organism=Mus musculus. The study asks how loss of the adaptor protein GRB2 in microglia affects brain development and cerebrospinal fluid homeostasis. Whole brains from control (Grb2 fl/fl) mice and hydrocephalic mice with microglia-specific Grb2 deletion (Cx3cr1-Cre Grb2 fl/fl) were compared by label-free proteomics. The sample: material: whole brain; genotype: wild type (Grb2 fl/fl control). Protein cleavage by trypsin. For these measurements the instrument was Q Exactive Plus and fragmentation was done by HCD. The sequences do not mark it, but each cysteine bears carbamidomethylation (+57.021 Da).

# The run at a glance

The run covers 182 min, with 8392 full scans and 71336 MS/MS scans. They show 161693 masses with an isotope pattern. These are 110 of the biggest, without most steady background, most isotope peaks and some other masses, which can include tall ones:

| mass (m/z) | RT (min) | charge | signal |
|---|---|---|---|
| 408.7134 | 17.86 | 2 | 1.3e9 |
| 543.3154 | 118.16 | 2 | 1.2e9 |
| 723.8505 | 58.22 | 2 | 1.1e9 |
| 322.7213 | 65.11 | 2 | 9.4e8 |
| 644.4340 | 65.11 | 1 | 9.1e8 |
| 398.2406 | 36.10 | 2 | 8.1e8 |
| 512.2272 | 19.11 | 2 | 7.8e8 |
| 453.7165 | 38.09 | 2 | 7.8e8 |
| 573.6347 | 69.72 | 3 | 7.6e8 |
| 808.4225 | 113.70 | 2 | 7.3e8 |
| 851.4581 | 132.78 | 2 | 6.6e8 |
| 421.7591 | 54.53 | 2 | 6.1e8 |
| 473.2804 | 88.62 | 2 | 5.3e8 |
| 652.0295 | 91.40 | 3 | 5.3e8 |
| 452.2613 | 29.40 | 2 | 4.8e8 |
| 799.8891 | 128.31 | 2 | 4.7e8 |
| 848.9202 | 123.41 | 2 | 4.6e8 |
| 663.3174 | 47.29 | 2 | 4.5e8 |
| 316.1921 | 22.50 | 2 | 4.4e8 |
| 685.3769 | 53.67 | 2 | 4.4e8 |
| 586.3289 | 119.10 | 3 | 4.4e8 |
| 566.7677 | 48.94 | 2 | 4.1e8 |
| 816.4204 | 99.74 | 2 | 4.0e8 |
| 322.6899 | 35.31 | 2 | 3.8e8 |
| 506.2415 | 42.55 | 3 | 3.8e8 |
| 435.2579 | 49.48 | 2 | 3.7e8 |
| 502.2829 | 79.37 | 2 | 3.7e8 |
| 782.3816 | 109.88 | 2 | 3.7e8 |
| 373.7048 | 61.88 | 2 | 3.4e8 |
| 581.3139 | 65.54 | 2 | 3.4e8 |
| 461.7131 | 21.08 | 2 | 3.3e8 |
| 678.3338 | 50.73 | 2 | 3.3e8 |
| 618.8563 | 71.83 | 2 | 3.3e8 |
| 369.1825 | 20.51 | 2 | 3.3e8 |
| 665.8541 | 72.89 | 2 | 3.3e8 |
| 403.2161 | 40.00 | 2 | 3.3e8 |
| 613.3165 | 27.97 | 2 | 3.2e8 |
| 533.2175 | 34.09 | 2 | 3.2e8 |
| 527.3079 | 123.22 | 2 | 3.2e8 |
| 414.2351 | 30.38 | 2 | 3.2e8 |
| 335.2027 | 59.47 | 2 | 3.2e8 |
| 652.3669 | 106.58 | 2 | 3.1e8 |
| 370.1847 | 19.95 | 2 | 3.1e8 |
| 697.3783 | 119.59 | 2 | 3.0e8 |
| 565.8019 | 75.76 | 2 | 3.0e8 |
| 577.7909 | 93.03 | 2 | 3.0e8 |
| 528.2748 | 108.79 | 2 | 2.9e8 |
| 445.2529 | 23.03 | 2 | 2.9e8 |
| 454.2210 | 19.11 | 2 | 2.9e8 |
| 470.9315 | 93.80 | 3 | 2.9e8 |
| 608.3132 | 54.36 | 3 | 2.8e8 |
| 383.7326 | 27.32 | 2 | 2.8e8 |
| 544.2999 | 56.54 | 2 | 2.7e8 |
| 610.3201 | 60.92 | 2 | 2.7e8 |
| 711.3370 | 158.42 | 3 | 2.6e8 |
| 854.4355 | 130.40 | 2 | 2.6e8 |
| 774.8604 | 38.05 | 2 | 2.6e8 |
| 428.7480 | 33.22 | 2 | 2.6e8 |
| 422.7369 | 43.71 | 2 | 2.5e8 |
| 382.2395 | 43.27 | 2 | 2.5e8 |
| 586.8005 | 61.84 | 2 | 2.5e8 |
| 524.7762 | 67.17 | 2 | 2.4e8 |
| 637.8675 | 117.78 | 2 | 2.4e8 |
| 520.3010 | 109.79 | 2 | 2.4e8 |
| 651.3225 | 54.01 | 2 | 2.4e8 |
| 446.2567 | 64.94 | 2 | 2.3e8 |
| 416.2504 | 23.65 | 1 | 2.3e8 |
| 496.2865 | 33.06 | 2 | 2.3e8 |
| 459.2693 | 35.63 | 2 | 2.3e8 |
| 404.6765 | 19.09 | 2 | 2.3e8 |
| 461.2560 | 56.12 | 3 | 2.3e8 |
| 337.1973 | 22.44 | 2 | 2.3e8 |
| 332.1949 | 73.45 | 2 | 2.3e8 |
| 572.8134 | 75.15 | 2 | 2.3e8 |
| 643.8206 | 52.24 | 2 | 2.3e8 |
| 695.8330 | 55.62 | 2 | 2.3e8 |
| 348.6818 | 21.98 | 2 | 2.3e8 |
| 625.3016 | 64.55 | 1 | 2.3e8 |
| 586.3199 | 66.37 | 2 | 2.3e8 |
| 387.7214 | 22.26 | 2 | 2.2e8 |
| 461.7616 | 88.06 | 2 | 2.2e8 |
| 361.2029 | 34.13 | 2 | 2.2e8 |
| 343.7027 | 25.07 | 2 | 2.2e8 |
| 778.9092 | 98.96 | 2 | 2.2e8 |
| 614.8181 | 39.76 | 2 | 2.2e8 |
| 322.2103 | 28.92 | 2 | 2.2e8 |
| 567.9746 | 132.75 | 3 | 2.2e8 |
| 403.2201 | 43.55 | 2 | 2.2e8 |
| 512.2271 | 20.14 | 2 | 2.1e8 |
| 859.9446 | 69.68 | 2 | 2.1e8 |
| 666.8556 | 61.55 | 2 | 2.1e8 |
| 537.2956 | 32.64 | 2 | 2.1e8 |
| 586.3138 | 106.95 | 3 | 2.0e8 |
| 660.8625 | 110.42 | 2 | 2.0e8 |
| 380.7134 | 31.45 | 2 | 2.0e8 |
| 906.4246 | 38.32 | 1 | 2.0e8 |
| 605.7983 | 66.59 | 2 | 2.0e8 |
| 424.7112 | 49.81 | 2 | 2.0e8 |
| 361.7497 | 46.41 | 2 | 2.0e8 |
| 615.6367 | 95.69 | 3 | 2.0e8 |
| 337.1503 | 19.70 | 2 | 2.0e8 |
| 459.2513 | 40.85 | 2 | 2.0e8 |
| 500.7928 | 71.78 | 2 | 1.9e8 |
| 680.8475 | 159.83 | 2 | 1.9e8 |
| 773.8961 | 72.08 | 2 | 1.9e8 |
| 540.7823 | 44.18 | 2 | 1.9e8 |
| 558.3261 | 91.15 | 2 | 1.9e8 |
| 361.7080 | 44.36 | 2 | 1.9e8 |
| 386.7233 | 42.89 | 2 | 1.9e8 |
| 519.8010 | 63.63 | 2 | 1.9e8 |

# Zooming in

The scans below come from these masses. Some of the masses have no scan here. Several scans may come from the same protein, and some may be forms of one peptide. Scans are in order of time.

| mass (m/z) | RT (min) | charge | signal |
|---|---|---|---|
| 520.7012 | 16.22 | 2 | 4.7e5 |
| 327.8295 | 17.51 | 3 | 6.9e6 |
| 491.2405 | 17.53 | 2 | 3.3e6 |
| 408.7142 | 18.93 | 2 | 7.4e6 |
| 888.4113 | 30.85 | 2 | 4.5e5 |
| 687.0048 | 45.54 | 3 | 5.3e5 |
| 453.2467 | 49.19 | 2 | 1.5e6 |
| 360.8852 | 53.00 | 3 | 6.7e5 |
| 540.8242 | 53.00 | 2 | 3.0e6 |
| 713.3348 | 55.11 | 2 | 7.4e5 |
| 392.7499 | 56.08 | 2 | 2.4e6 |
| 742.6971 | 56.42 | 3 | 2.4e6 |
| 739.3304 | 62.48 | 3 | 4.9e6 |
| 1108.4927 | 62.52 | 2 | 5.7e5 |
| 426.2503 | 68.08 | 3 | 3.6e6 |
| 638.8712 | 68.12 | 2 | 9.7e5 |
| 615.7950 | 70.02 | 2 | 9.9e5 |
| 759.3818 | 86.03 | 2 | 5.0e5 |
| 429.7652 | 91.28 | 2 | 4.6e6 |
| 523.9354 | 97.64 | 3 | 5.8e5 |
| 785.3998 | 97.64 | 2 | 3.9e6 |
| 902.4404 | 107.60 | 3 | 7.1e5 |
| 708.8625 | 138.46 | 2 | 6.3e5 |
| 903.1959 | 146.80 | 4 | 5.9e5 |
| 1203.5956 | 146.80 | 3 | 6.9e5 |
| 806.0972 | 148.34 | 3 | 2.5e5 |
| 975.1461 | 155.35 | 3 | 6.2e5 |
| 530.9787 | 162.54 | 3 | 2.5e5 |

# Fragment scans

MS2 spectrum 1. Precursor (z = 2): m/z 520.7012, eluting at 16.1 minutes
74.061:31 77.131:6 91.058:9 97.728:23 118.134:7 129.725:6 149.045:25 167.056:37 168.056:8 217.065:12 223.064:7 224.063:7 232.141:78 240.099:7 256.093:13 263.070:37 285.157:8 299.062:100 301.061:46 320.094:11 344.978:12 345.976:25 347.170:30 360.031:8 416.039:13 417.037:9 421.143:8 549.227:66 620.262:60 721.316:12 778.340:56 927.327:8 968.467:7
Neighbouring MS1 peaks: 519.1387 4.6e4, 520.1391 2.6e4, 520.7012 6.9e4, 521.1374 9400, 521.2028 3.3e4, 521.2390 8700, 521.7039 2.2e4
Ion assignments: 74.061: imm T; 232.141: y2; 256.093: b3-CH4SO; 263.070: b2; 320.094: b3; 347.170: y3; 421.143: b4; 549.227: y5; 620.262: y6; 721.316: y7; 778.340: y8
Proposed peptide: M[+15.9949]DGTASDDGR
Chance of being right: 99%

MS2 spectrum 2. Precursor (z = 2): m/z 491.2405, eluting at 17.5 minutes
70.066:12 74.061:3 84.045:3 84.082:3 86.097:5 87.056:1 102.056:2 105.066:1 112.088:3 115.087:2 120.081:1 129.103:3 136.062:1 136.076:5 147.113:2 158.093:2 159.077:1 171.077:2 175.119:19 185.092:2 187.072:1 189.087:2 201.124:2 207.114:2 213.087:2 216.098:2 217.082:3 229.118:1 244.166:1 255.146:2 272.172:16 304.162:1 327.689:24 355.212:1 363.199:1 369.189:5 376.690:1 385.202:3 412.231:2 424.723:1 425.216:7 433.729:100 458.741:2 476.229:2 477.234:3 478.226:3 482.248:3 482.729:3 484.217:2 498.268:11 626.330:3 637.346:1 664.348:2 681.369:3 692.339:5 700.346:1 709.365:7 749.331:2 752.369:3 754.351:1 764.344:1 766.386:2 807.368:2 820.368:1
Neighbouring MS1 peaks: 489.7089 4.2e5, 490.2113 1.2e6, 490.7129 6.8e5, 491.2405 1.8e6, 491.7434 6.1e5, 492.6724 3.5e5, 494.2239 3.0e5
Ion assignments: 70.066: imm P; 84.045: imm E-H2O; 102.056: imm E; 112.088: imm R-NH3; 158.093: y1-NH3; 175.119: y1; 185.092: a2; 213.087: b2; 304.162: y2; 327.689: y5++; 369.189: internal PDR; 376.690: y6-NH3++; 385.202: y6++; 424.723: y7-H2O++; 425.216: y7-NH3++; 433.729: y7++; 482.729: precursor-NH3++; 484.217: b4; 498.268: y4; 637.346: y5-NH3; 692.339: internal PDRPPE; 752.369: y6-NH3; 807.368: b7
Proposed peptide: DPDRPPER
Chance of being right: 99%

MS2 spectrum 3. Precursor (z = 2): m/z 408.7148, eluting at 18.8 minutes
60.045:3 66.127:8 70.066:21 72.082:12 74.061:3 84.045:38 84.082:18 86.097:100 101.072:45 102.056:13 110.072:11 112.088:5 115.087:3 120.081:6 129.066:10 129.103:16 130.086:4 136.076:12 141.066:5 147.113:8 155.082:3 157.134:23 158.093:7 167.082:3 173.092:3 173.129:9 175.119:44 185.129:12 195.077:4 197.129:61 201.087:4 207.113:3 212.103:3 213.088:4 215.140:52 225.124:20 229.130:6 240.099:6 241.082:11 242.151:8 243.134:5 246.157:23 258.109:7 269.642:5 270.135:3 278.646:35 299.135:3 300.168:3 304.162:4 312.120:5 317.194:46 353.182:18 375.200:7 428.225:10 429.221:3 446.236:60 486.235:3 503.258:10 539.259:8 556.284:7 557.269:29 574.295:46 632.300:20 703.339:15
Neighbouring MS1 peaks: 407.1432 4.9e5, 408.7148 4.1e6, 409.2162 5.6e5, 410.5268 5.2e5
Ion assignments: 84.045: imm E-H2O; 86.097: imm L/I; 101.072: imm Q; 102.056: a1; 112.088: imm R-NH3; 158.093: y1-NH3; 173.092: internal EA-CO; 175.119: y1; 201.087: internal EA; 215.140: a2; 225.124: b2-H2O; 229.130: y2-NH3; 240.099: internal QE-H2O; 242.151: internal LQ; 243.134: b2; 246.157: y2; 258.109: internal QE; 278.646: y5-H2O++; 300.168: y3-NH3; 317.194: y3; 353.182: b3-H2O; 428.225: y4-H2O; 446.236: y4; 556.284: y5-H2O; 557.269: y5-NH3; 574.295: y5
Proposed peptide: ELQEAAR
Chance of being right: 99%

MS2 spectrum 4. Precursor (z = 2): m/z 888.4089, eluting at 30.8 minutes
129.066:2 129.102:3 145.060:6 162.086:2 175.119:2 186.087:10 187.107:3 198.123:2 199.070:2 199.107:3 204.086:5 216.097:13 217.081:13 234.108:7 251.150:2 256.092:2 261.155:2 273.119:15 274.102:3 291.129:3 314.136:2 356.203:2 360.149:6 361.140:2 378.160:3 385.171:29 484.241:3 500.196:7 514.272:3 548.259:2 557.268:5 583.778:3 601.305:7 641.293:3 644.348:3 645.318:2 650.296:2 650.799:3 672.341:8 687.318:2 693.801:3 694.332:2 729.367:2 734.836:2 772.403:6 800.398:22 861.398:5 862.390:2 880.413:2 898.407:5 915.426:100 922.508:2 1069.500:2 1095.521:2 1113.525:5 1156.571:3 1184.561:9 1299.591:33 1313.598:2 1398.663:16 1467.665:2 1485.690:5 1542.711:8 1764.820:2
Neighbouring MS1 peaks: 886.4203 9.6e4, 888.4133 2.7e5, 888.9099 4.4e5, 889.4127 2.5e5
Ion assignments: 129.066: internal AG; 145.060: internal GS; 186.087: internal GQ; 187.107: internal VS; 199.107: internal PT; 216.097: y2-H2O; 217.081: y2-NH3; 234.108: y2; 273.119: y3-H2O; 274.102: y3-NH3; 291.129: y3; 314.136: internal DPT; 356.203: b3; 360.149: y4-H2O; 378.160: y4; 385.171: internal ADPT; 484.241: internal PTADV; 514.272: b5; 548.259: b12-H2O++; 557.268: b12++; 583.778: b13-H2O++; 601.305: b6; 641.293: b14-H2O++; 644.348: a7; 650.296: b14++; 672.341: b7; 729.367: b8; 734.836: b16-NH3++; 772.403: a9; 800.398: b9; 861.398: y9; 898.407: b10-NH3; 915.426: b10; 1095.521: b12-H2O; 1113.525: b12; 1156.571: a13; 1184.561: b13; 1299.591: b14; 1398.663: b15; 1485.690: b16; 1542.711: b17
Proposed peptide: RAQTGSAGADPTADVSGQS
Chance of being right: 99%

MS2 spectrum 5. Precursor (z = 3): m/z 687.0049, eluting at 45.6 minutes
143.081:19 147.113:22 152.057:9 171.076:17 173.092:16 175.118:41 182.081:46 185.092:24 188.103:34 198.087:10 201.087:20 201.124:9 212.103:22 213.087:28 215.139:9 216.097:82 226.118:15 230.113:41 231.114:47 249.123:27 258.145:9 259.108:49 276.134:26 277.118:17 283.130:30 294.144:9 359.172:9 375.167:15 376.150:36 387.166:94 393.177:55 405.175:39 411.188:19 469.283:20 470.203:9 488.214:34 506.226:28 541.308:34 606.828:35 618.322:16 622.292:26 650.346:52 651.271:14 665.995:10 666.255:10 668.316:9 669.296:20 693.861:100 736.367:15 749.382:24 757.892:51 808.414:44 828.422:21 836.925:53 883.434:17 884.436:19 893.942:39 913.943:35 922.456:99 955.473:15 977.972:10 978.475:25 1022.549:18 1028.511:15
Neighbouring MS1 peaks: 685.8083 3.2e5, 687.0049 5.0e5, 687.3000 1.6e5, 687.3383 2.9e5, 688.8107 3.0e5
Ion assignments: 175.118: y1; 185.092: internal SP; 188.103: a2; 198.087: b2-H2O; 212.103: internal TQ-H2O; 215.139: internal LT; 216.097: b2; 230.113: internal TQ; 387.166: b4; 469.283: y8++; 541.308: y10++; 606.828: y11++; 650.346: y12++; 693.861: y13++; 749.382: y14-NH3++; 757.892: y14++; 808.414: y15++; 836.925: y16++; 893.942: y17++; 913.943: y18-NH3++; 922.456: y18++
Proposed peptide: NTGNGTQSSMGSPLTRPTPR
Chance of being right: 99%

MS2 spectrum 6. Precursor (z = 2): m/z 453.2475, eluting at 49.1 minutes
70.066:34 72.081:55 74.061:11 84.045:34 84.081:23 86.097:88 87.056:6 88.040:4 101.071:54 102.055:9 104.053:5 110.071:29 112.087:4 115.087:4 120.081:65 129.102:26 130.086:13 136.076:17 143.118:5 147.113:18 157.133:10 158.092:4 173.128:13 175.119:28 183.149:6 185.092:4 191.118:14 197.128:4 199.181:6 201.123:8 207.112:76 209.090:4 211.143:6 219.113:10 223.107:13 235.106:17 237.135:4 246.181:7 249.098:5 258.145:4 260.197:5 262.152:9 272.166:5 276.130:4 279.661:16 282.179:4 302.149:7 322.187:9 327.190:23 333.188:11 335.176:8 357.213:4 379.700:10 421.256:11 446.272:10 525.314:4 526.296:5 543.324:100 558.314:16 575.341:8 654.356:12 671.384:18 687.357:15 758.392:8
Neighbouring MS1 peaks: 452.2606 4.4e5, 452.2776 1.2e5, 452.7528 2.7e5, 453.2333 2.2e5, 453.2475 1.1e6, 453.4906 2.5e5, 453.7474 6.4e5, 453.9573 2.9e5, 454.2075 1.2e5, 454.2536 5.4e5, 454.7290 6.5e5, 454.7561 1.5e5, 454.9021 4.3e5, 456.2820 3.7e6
Ion assignments: 70.066: imm P; 84.045: imm Q-NH3; 86.097: imm L/I; 101.071: imm Q; 112.087: imm R-NH3; 120.081: imm F; 158.092: y1-NH3; 175.119: y1; 183.149: internal PL-CO; 207.112: a2; 211.143: internal PL; 235.106: b2; 262.152: y2; 272.166: y5++; 282.179: internal PLA; 327.190: y6-H2O++; 333.188: y3; 446.272: y4; 525.314: y5-H2O; 526.296: y5-NH3; 543.324: y5; 654.356: y6-NH3; 671.384: y6
Proposed peptide: SFQPLASR
Chance of being right: 99%

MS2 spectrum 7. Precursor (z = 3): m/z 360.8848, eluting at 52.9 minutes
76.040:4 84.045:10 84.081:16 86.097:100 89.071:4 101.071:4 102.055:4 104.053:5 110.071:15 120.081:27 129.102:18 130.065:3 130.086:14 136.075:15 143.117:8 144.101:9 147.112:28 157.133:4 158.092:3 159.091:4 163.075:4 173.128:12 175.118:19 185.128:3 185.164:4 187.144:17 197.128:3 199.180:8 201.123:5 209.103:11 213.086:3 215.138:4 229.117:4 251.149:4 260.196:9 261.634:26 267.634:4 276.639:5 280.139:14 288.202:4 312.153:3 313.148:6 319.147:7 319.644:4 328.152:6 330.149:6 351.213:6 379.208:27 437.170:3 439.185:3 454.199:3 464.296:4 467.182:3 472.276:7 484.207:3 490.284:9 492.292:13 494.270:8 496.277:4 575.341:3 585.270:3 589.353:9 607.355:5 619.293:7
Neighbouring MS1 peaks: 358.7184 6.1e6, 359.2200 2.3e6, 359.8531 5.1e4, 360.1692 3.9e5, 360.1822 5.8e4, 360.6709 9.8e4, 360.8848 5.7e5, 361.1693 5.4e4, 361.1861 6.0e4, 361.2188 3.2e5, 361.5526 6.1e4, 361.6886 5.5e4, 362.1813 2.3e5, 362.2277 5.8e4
Ion assignments: 84.045: imm E-H2O; 84.081: imm K-NH3; 86.097: imm L/I; 102.055: imm E; 110.071: imm H; 129.102: y1-H2O; 130.086: y1-NH3; 147.112: y1; 187.144: internal TI-CO; 197.128: internal TI-H2O; 201.123: internal VE-CO; 209.103: b2; 215.138: internal TI; 229.117: internal VE; 260.196: y2; 280.139: b3; 351.213: a4; 379.208: b4; 464.296: a5; 472.276: y4-H2O; 490.284: y4; 492.292: b5; 589.353: y5
Proposed peptide: HAAVLVETIK
Chance of being right: 99%

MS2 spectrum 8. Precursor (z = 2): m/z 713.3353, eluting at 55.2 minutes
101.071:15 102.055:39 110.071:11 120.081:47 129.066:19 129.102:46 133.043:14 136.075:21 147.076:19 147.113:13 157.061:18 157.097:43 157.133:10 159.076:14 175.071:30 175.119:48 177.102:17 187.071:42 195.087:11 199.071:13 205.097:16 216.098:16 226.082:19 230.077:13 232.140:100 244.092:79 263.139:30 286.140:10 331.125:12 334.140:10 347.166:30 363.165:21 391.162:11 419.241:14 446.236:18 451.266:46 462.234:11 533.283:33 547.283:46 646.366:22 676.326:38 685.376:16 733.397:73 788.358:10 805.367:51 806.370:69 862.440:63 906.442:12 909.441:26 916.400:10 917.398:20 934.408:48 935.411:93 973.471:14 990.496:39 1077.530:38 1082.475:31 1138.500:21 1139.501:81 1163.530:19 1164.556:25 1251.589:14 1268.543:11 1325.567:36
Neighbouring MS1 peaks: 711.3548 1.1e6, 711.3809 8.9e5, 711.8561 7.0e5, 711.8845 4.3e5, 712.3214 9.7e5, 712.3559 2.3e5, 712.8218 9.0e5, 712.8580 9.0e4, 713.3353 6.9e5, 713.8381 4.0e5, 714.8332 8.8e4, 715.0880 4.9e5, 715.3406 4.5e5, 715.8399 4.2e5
Ion assignments: 101.071: imm Q; 102.055: imm E; 120.081: imm F; 147.076: a2; 157.061: b2-H2O; 175.071: b2; 244.092: b3-H2O; 263.139: y2; 331.125: b4-H2O; 419.241: y3; 533.283: y4; 646.366: y5; 733.397: y6; 862.440: y7; 973.471: y8-NH3; 990.496: y8; 1077.530: y9; 1163.530: b11; 1164.556: y10; 1251.589: y11
Proposed peptide: SSSSSQESLNRPF
Chance of being right: 99%

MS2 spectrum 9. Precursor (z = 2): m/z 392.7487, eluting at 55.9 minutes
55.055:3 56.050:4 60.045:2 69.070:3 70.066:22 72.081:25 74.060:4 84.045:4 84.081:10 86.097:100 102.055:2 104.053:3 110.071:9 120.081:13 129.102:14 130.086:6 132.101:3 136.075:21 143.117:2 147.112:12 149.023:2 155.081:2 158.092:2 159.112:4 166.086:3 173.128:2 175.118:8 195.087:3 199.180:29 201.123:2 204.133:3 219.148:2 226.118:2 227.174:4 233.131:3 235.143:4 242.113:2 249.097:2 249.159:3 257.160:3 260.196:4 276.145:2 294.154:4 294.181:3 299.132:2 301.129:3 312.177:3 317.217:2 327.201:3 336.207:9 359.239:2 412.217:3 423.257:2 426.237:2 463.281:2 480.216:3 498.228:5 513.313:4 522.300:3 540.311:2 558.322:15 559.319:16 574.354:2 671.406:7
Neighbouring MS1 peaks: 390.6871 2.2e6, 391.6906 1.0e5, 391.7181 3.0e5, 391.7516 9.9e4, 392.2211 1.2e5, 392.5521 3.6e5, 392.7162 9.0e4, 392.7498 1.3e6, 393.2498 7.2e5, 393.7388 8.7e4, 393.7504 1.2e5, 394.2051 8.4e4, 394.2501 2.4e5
Ion assignments: 60.045: imm S; 70.066: imm P; 84.081: imm K-NH3; 86.097: imm L/I; 129.102: y1-H2O; 130.086: y1-NH3; 147.112: y1; 260.196: y2; 299.132: internal PNS; 327.201: y6-H2O++; 336.207: y6++; 412.217: b4; 574.354: y5; 671.406: y6
Proposed peptide: IPNSLLK
Chance of being right: 85%

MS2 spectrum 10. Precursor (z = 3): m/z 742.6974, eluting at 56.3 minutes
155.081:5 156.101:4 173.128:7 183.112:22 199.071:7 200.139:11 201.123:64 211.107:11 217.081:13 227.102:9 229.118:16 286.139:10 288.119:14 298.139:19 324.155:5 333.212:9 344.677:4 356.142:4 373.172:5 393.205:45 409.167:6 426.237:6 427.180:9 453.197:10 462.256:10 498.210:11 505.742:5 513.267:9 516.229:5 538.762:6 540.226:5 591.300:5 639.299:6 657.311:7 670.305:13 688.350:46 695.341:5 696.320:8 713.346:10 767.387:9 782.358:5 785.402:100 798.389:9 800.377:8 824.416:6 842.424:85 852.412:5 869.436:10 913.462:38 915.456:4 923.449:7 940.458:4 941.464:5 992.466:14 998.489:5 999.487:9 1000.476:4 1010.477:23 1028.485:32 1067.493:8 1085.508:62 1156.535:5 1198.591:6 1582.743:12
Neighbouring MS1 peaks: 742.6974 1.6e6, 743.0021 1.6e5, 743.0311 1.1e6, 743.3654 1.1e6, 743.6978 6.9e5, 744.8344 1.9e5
Ion assignments: 155.081: internal GP; 199.071: internal SE-H2O; 200.139: internal AK; 201.123: a2; 211.107: b2-H2O; 217.081: internal SE; 227.102: internal PE; 229.118: b2; 286.139: internal LGD; 288.119: internal SEA; 298.139: b3-H2O; 324.155: internal PPE; 333.212: y3; 344.677: y6++; 356.142: internal PEE; 373.172: internal SLGD; 393.205: y7++; 426.237: internal EAKP; 427.180: b4-H2O; 453.197: internal PPEE; 462.256: y4; 505.742: b10-H2O++; 516.229: b5; 540.226: internal PPEES; 591.300: y5; 639.299: internal PPEESV; 657.311: b13++; 688.350: y6; 767.387: y7-H2O; 785.402: y7; 824.416: y8-H2O; 842.424: y8; 852.412: b8-H2O; 913.462: y9; 923.449: b9-H2O; 941.464: b9; 999.487: y20++; 1010.477: b10-H2O; 1028.485: b10; 1067.493: y11-H2O; 1085.508: y11; 1198.591: b12; 1582.743: y16
Proposed peptide: EVSEAKPEASLGDAGPPEESVK
Chance of being right: 99%

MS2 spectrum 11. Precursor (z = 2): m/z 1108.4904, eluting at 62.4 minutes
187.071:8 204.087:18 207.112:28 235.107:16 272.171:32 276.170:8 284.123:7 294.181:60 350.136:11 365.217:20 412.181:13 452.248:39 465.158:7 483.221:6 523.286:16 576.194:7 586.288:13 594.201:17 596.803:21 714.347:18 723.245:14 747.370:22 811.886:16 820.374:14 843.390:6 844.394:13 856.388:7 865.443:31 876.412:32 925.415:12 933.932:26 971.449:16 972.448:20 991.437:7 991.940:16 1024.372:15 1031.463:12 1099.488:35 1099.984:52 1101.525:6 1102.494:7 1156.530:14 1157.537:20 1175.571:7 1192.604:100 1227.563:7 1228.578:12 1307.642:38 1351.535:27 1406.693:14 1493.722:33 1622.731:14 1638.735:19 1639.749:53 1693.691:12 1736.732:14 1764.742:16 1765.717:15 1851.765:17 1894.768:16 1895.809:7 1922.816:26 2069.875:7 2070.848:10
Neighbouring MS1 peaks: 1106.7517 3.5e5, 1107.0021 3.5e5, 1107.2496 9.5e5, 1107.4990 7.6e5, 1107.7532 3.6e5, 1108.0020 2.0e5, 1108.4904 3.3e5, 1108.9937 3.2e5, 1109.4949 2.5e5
Ion assignments: 207.112: a2; 235.107: b2; 276.170: y2-H2O; 294.181: y2; 350.136: b3; 365.217: y3; 452.248: y4; 465.158: b4; 523.286: y5; 576.194: b5-H2O; 594.201: b5; 596.803: y12++; 723.245: b6; 747.370: y15++; 811.886: y16++; 865.443: y9; 876.412: y17++; 925.415: y18-NH3++; 933.932: y18++; 991.437: y19++; 1024.372: b9; 1099.488: precursor-H2O++; 1099.984: precursor-NH3++; 1175.571: y12-NH3; 1192.604: y12; 1307.642: y13; 1351.535: b12; 1406.693: y14; 1493.722: y15; 1693.691: b16; 1736.732: a17; 1764.742: b17; 1851.765: b18; 1922.816: b19; 2069.875: b20
Proposed peptide: SFDDEESVDGNRPSSAASAFK
Chance of being right: 99%

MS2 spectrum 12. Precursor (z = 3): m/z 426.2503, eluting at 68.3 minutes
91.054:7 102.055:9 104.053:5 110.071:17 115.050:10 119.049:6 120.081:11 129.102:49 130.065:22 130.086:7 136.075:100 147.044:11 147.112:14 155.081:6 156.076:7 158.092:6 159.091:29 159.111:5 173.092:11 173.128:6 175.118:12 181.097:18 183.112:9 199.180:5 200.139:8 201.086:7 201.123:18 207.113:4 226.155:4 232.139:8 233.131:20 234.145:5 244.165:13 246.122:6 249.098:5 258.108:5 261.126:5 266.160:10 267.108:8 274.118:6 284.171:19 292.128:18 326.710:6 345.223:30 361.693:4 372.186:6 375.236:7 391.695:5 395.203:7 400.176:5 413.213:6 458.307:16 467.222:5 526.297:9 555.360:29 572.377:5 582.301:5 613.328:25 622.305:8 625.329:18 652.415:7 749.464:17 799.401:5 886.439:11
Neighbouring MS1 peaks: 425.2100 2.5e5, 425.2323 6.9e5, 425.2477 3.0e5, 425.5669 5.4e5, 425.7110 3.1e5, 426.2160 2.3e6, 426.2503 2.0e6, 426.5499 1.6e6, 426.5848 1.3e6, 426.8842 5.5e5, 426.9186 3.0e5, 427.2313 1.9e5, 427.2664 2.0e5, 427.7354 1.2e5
Ion assignments: 115.050: b2; 158.092: y1-NH3; 175.118: y1; 232.139: y2; 326.710: y6++; 345.223: y3; 361.693: b8++; 375.236: y7++; 458.307: y4; 555.360: y5; 625.329: b7; 652.415: y6; 749.464: y7
Proposed peptide: GGDGIKPPPIIGR
Chance of being right: 99%
Probably mixed in: YQVSWSLEHK (3+), giving 147.112: y1; 284.171: y2; 292.128: b2; 413.213: y3; 526.297: y4; 613.328: y5; 799.401: y6; 886.439: y7

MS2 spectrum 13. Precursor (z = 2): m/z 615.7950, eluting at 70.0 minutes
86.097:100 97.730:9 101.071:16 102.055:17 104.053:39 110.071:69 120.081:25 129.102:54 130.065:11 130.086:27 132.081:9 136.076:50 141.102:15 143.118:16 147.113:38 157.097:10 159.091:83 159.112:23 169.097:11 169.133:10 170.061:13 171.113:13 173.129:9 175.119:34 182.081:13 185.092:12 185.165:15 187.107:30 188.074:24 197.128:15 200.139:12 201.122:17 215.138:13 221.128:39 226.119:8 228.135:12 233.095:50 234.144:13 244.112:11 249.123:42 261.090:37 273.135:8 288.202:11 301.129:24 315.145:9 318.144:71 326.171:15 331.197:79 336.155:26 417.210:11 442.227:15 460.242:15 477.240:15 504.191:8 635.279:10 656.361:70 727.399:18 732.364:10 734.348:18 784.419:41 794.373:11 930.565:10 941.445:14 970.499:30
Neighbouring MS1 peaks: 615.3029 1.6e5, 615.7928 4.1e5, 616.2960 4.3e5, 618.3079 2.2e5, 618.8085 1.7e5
Ion assignments: 102.055: imm E; 104.053: imm M; 129.102: y1-H2O; 130.086: y1-NH3; 147.113: y1; 159.091: imm W; 226.119: internal GAP; 233.095: a2; 234.144: y2; 261.090: b2; 315.145: internal WGA; 326.171: internal PVE; 331.197: y3; 442.227: y4-H2O; 460.242: y4; 477.240: y9-NH3++; 504.191: b4; 656.361: y6; 727.399: y7; 784.419: y8; 970.499: y9
Proposed peptide: MEWGAPVEPSK
Chance of being right: 99%

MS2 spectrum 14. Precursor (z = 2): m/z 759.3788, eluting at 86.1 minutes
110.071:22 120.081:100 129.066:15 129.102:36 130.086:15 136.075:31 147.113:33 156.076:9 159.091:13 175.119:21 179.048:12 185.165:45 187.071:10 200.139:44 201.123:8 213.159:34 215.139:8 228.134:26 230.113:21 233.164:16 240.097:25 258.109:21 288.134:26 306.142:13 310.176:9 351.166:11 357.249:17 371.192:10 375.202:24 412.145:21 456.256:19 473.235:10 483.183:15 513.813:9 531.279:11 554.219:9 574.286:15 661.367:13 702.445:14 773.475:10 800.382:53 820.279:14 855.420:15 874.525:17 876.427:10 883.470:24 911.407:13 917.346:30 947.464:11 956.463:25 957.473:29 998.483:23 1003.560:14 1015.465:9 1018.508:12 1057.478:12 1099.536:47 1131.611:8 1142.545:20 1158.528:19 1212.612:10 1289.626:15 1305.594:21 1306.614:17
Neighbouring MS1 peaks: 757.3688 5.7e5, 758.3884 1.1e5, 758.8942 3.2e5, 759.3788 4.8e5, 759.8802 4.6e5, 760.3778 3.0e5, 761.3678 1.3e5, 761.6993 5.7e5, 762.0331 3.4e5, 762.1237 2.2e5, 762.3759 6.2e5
Ion assignments: 120.081: imm F; 129.102: y1-H2O; 130.086: y1-NH3; 136.075: imm Y; 147.113: y1; 185.165: a2; 213.159: b2; 310.176: y2; 473.235: y3; 574.286: y4; 800.382: y6; 911.407: y7-NH3; 1057.478: y8; 1158.528: y9; 1305.594: y10
Proposed peptide: VLFTEQPETYYK
Chance of being right: 99%

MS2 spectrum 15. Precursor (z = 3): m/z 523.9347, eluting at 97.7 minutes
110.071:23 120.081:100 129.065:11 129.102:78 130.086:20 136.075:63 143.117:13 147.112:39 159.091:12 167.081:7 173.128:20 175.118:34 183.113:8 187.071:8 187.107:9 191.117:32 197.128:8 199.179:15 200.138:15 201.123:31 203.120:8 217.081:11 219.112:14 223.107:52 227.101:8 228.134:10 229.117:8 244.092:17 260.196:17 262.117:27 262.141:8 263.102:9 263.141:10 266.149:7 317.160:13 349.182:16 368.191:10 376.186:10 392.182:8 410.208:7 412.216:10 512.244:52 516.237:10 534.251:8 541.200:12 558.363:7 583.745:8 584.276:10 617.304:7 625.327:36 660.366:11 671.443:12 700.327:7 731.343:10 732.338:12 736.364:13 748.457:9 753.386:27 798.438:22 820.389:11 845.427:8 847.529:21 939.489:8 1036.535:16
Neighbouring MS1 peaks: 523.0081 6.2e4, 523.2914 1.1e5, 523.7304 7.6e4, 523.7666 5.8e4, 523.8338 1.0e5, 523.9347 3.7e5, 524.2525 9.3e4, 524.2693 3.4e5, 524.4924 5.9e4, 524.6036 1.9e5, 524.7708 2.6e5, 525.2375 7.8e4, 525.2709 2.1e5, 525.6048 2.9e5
Ion assignments: 120.081: imm F; 136.075: imm Y; 175.118: y1; 191.117: a2; 219.112: b2; 349.182: y3; 368.191: y6-H2O++; 412.216: internal PSVQ; 512.244: y4; 516.237: b5-H2O; 534.251: b5; 617.304: y11-NH3++; 625.327: y5; 700.327: b7-H2O; 736.364: y6-NH3; 753.386: y6; 939.489: y8; 1036.535: y9
Proposed peptide: AFTDVPSVQIYSSR
Chance of being right: 99%

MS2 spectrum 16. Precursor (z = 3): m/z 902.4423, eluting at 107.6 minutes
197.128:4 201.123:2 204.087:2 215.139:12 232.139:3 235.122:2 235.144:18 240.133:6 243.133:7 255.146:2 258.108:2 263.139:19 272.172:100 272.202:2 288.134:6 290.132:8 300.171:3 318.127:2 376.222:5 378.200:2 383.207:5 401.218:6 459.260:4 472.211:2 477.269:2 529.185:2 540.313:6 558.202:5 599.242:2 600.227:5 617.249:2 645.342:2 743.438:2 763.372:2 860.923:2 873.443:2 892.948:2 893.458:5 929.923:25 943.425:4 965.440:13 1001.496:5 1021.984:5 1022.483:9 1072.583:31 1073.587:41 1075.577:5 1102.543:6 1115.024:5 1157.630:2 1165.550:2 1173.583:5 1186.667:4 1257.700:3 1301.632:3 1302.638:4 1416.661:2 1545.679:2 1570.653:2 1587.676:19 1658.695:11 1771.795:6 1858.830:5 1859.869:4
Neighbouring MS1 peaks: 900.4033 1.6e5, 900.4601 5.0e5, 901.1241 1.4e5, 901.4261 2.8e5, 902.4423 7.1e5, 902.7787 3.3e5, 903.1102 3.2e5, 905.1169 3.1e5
Ion assignments: 197.128: internal LT-H2O; 215.139: internal LT; 235.144: a2; 255.146: y2-NH3; 258.108: internal QE; 263.139: b2; 272.172: y2; 288.134: internal TW; 300.171: internal WL; 376.222: b3; 378.200: internal YLT; 383.207: internal LTW-H2O; 401.218: internal LTW; 459.260: b4-H2O; 477.269: b4; 558.202: internal PSEED; 645.342: b5-H2O; 873.443: y7; 929.923: y16++; 965.440: y17++; 1001.496: y8; 1021.984: y18++; 1022.483: y18++ M+1; 1102.543: y9; 1115.024: y19++; 1165.550: y20++; 1173.583: y10; 1301.632: y11; 1416.661: y12; 1858.830: y16
Proposed peptide: VYLTWLAPSEEDQATQETQKDPR
Chance of being right: 99%

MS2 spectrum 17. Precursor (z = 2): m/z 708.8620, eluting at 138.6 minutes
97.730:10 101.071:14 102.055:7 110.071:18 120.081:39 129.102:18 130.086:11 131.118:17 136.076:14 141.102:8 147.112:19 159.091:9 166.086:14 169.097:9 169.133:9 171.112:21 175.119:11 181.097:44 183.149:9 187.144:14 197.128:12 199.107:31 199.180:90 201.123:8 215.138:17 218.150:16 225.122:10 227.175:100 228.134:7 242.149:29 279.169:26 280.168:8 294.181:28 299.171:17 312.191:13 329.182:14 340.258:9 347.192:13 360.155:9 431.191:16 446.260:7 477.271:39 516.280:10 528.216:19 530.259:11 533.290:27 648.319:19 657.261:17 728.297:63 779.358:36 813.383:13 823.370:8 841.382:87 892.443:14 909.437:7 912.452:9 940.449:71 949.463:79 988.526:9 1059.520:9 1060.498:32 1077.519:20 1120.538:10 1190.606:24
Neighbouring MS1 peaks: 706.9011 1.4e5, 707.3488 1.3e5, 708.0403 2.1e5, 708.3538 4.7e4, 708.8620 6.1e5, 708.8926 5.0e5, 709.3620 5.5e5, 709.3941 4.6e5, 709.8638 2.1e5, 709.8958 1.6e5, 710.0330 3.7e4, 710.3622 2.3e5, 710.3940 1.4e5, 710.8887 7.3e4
Ion assignments: 102.055: imm E; 110.071: imm H; 120.081: imm F; 166.086: y1; 279.169: y2; 294.181: internal PTL-H2O; 312.191: internal PTL; 477.271: y4; 528.216: b5; 657.261: b6; 728.297: b7; 813.383: a8; 823.370: b8-H2O; 841.382: b8; 912.452: a9; 940.449: b9; 1120.538: b11-H2O
Proposed peptide: FDHGAEAIVPTLF
Chance of being right: 99%

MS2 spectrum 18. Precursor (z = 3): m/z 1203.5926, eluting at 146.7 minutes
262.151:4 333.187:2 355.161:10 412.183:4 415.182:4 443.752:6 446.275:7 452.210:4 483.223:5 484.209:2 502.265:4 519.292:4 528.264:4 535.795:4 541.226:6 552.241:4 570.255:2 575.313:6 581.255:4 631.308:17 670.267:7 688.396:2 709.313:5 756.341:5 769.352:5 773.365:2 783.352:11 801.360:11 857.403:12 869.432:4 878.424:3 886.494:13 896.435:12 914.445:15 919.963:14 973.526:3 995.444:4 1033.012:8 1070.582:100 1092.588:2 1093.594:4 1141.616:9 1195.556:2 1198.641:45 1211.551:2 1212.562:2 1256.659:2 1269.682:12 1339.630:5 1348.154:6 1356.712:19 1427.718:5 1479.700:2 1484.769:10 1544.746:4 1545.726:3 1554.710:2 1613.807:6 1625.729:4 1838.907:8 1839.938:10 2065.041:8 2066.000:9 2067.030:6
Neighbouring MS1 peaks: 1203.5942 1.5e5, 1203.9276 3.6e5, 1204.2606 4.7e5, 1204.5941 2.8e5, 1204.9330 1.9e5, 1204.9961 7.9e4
Ion assignments: 262.151: y2; 333.187: y3; 355.161: internal EPQ; 412.183: internal PQEG; 415.182: internal LGDE; 443.752: y8++; 446.275: y4; 452.210: internal PEPQ; 502.265: internal PLGYA; 535.795: y10++; 541.226: b6-H2O; 575.313: y5; 581.255: internal PEPQE; 631.308: internal PLGYAE; 670.267: b7-H2O; 688.396: y6; 773.365: a8; 783.352: b8-H2O; 801.360: b8; 886.494: y8; 896.435: b9-H2O; 914.445: b9; 919.963: y19++; 973.526: y9; 1033.012: y21++; 1070.582: y10; 1141.616: y11; 1198.641: y12; 1269.682: y13; 1348.154: y27++; 1356.712: y14; 1484.769: y16; 1544.746: b15; 1613.807: y17; 1838.907: y19
Proposed peptide: EGSLGDELLPLGYAEPEPQEGASAGAPSPTLELASR
Chance of being right: 99%

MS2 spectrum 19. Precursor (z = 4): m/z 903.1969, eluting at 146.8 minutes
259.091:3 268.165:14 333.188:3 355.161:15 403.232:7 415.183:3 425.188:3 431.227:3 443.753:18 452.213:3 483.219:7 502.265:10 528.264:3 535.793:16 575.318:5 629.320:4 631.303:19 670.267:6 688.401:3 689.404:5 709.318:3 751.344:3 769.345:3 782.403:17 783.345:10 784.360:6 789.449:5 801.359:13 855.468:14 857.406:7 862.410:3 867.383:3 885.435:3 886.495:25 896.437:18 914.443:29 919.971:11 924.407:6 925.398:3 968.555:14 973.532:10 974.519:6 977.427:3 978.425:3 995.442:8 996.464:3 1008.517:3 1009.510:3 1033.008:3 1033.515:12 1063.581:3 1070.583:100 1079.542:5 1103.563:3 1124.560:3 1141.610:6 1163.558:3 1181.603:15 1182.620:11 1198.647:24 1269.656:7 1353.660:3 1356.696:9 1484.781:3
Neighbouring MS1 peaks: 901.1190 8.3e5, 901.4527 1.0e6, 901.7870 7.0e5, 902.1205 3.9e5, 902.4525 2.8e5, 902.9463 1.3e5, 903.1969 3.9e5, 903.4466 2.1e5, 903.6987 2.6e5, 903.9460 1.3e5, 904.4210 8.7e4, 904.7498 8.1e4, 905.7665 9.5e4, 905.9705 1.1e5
Ion assignments: 268.165: internal PLG; 333.188: y3; 355.161: internal EPQ; 415.183: internal LGDE; 431.227: internal PLGY; 443.753: y8++; 452.213: internal PEPQ; 483.219: internal PQEGA; 502.265: internal PLGYA; 535.793: y10++; 575.318: y5; 631.303: internal PLGYAE; 670.267: b7-H2O; 688.401: y6; 689.404: y6 M+1; 783.345: b8-H2O; 789.449: y7; 801.359: b8; 886.495: y8; 896.437: b9-H2O; 914.443: b9; 919.971: y19++; 973.532: y9; 1033.008: y21++; 1033.515: y21++ M+1; 1070.583: y10; 1124.560: y23-NH3++; 1141.610: y11; 1181.603: b12; 1198.647: y12; 1269.656: y13; 1356.696: y14; 1484.781: y16
Proposed peptide: EGSLGDELLPLGYAEPEPQEGASAGAPSPTLELASR isolated at M+1
Chance of being right: 90%

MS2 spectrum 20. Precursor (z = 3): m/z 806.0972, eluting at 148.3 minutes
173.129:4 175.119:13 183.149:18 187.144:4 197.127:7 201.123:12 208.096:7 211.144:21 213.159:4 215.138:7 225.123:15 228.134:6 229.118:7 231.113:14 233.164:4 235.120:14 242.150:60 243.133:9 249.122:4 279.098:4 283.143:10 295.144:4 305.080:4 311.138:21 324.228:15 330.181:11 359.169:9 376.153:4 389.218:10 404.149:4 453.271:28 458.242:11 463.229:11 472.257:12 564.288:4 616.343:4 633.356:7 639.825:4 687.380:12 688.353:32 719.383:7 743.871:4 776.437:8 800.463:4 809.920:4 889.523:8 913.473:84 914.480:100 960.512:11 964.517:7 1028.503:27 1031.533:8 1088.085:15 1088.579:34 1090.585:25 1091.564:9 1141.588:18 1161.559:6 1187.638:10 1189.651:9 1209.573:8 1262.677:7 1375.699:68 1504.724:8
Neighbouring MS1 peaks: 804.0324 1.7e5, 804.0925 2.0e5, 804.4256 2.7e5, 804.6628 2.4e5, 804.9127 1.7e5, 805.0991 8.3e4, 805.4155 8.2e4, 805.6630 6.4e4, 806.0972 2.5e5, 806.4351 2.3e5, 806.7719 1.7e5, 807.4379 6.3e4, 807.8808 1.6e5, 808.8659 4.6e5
Ion assignments: 173.129: internal TV-CO; 175.119: y1; 183.149: internal PL-CO; 197.127: internal VP; 201.123: internal TV; 211.144: internal PL; 215.138: internal LE-CO; 225.123: b2-NH3; 229.118: internal LD; 231.113: internal FT-H2O; 235.120: internal PH; 242.150: b2; 243.133: internal LE; 249.122: internal FT; 324.228: internal PLL; 389.218: b3; 453.271: internal PLLE; 463.229: internal PHLD; 472.257: b4-H2O; 616.343: y5; 639.825: y11++; 687.380: y6; 688.353: y12++; 743.871: y13-H2O++; 913.473: y8; 914.480: y16++; 1028.503: y9; 1088.085: y19++; 1088.579: y19++ M+1; 1141.588: y10; 1375.699: y12; 1504.724: y13
Proposed peptide: IQFTVPLLEPHLDPEAAEQIR
Chance of being right: 99%

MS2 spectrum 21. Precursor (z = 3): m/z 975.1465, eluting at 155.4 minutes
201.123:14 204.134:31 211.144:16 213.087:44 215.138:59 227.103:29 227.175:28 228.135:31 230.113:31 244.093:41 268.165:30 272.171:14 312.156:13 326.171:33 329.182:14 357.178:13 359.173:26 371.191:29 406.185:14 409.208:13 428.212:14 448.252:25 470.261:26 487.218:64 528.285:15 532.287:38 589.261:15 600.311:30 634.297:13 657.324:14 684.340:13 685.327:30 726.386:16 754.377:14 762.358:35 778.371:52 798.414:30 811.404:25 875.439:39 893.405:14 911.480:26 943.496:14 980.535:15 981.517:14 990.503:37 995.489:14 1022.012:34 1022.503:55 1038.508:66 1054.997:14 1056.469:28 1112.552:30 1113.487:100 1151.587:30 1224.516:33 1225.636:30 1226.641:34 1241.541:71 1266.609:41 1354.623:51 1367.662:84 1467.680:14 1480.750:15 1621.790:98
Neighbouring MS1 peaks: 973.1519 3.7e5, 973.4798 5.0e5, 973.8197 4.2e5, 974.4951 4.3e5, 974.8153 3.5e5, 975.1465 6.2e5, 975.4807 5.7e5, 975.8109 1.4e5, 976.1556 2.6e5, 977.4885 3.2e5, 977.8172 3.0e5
Ion assignments: 213.087: b2-H2O; 268.165: internal PGL; 326.171: b3-H2O; 329.182: internal TLN; 359.173: internal LNM; 448.252: y4; 589.261: b5; 684.340: b6-H2O; 685.327: b6-NH3; 778.371: y7; 798.414: b7-NH3; 811.404: y15++; 893.405: y8; 1056.469: y9; 1113.487: y10; 1224.516: y11-NH3; 1241.541: y11; 1354.623: y12; 1621.790: y15
Proposed peptide: ETLNMLLPEIM[+15.9949]PGLIQGYDNSESSVR isolated at M+1
Chance of being right: 90%

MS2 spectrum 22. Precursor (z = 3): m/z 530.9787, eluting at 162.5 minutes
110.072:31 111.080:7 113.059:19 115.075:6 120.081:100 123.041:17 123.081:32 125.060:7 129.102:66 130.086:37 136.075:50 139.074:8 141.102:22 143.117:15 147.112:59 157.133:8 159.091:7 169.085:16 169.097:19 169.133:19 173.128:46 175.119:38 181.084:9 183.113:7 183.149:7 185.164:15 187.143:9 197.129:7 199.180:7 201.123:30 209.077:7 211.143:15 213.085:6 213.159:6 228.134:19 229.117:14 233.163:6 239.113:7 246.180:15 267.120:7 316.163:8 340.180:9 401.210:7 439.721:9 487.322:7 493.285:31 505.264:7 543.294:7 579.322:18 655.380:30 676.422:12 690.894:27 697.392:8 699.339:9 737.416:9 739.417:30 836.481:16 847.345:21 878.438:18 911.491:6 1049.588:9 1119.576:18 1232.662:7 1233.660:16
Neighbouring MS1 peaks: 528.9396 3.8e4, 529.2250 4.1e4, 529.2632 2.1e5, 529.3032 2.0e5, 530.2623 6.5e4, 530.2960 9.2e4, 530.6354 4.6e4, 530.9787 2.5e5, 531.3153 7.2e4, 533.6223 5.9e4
Ion assignments: 120.081: imm F; 129.102: y1-H2O; 130.086: y1-NH3; 147.112: y1; 183.149: a2; 211.143: b2; 246.180: y2; 316.163: internal PAF; 487.322: y5; 493.285: y14+++; 543.294: internal PAFLN; 655.380: y12++; 690.894: y13++; 737.416: y7; 739.417: y14++; 836.481: y8; 1049.588: y10; 1232.662: b12
Proposed peptide: IPAFLNVVDIAGLVK plus a sodium ion in place of a proton (+21.982 Da), site not determined
Chance of being right: 90%

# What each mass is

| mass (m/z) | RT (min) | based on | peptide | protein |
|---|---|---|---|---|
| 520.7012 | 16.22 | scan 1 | M[+15.9949]DGTASDDGR | Clasp2 |
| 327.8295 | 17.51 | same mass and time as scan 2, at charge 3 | DPDRPPER | Kctd12 |
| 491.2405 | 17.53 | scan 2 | DPDRPPER | Kctd12 |
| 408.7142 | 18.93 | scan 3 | ELQEAAR | Dbnl |
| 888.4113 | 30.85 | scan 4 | RAQTGSAGADPTADVSGQS | Clasp2 |
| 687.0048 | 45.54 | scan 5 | NTGNGTQSSMGSPLTRPTPR | Clasp2 |
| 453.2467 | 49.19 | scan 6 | SFQPLASR | a variant or close relative of Clasp2 |
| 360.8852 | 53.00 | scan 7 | HAAVLVETIK | Clasp2 |
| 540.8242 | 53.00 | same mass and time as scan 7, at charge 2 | HAAVLVETIK | Clasp2 |
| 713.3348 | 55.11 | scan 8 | SSSSSQESLNRPF | Clasp2 |
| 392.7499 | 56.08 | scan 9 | IPNSLLK | Ppp1r1a |
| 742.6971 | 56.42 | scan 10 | EVSEAKPEASLGDAGPPEESVK | Gspt2 |
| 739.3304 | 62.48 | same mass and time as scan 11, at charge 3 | SFDDEESVDGNRPSSAASAFK | Clasp2 |
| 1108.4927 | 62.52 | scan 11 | SFDDEESVDGNRPSSAASAFK | Clasp2 |
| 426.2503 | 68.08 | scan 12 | GGDGIKPPPIIGR | Ola1 |
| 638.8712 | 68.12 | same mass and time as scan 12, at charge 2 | GGDGIKPPPIIGR | Ola1 |
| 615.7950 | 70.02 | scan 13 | MEWGAPVEPSK | Gspt2 |
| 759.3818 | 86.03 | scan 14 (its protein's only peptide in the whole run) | VLFTEQPETYYK | Ints1 (rests on one peptide) |
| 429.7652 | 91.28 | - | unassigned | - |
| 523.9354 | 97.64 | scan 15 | AFTDVPSVQIYSSR | Clasp2 |
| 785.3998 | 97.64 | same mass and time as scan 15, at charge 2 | AFTDVPSVQIYSSR | Clasp2 |
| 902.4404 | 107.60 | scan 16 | VYLTWLAPSEEDQATQETQKDPR | B3glct |
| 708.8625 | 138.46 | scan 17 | FDHGAEAIVPTLF | Clasp2 |
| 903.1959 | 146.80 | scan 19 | EGSLGDELLPLGYAEPEPQEGASAGAPSPTLELASR isolated at M+1 | Kctd12 |
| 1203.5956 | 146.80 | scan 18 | EGSLGDELLPLGYAEPEPQEGASAGAPSPTLELASR | Kctd12 |
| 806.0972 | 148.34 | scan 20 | IQFTVPLLEPHLDPEAAEQIR | Ppp1r1a |
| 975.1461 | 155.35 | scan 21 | ETLNMLLPEIM[+15.9949]PGLIQGYDNSESSVR isolated at M+1 | Clasp2 |
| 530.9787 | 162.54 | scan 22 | IPAFLNVVDIAGLVK and a sodium ion in place of a proton (+21.982 Da), position not fixed by the fragments | Ola1 |

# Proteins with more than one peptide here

- Scans 1, 4, 5, 6, 7, 8, 11, 15, 17 and 21: 10 peptides of CLIP-associating protein 2 (Clasp2, Q8BRT1) or of its close relatives.
- Scans 2, 18 and 19: 2 peptides of BTB/POZ domain-containing protein KCTD12 (Kctd12, Q6WVG3). These scans cover residues 151-186 and 260-267 of its 327 residues.
- Scans 9 and 20: 2 peptides of Protein phosphatase 1 regulatory subunit 1A (Ppp1r1a, Q9ERT9). These scans cover residues 10-30 and 55-61 of its 171 residues.
- Scans 10 and 13: 2 peptides of Eukaryotic peptide chain release factor GTP-binding subunit ERF3B (Gspt2, Q149F3). These scans cover residues 110-120 and 160-181 of its 632 residues.
- Scans 12 and 22: 2 peptides of Obg-like ATPase 1 (Ola1, Q9CZ30). These scans cover residues 6-18 and 84-98 of its 396 residues.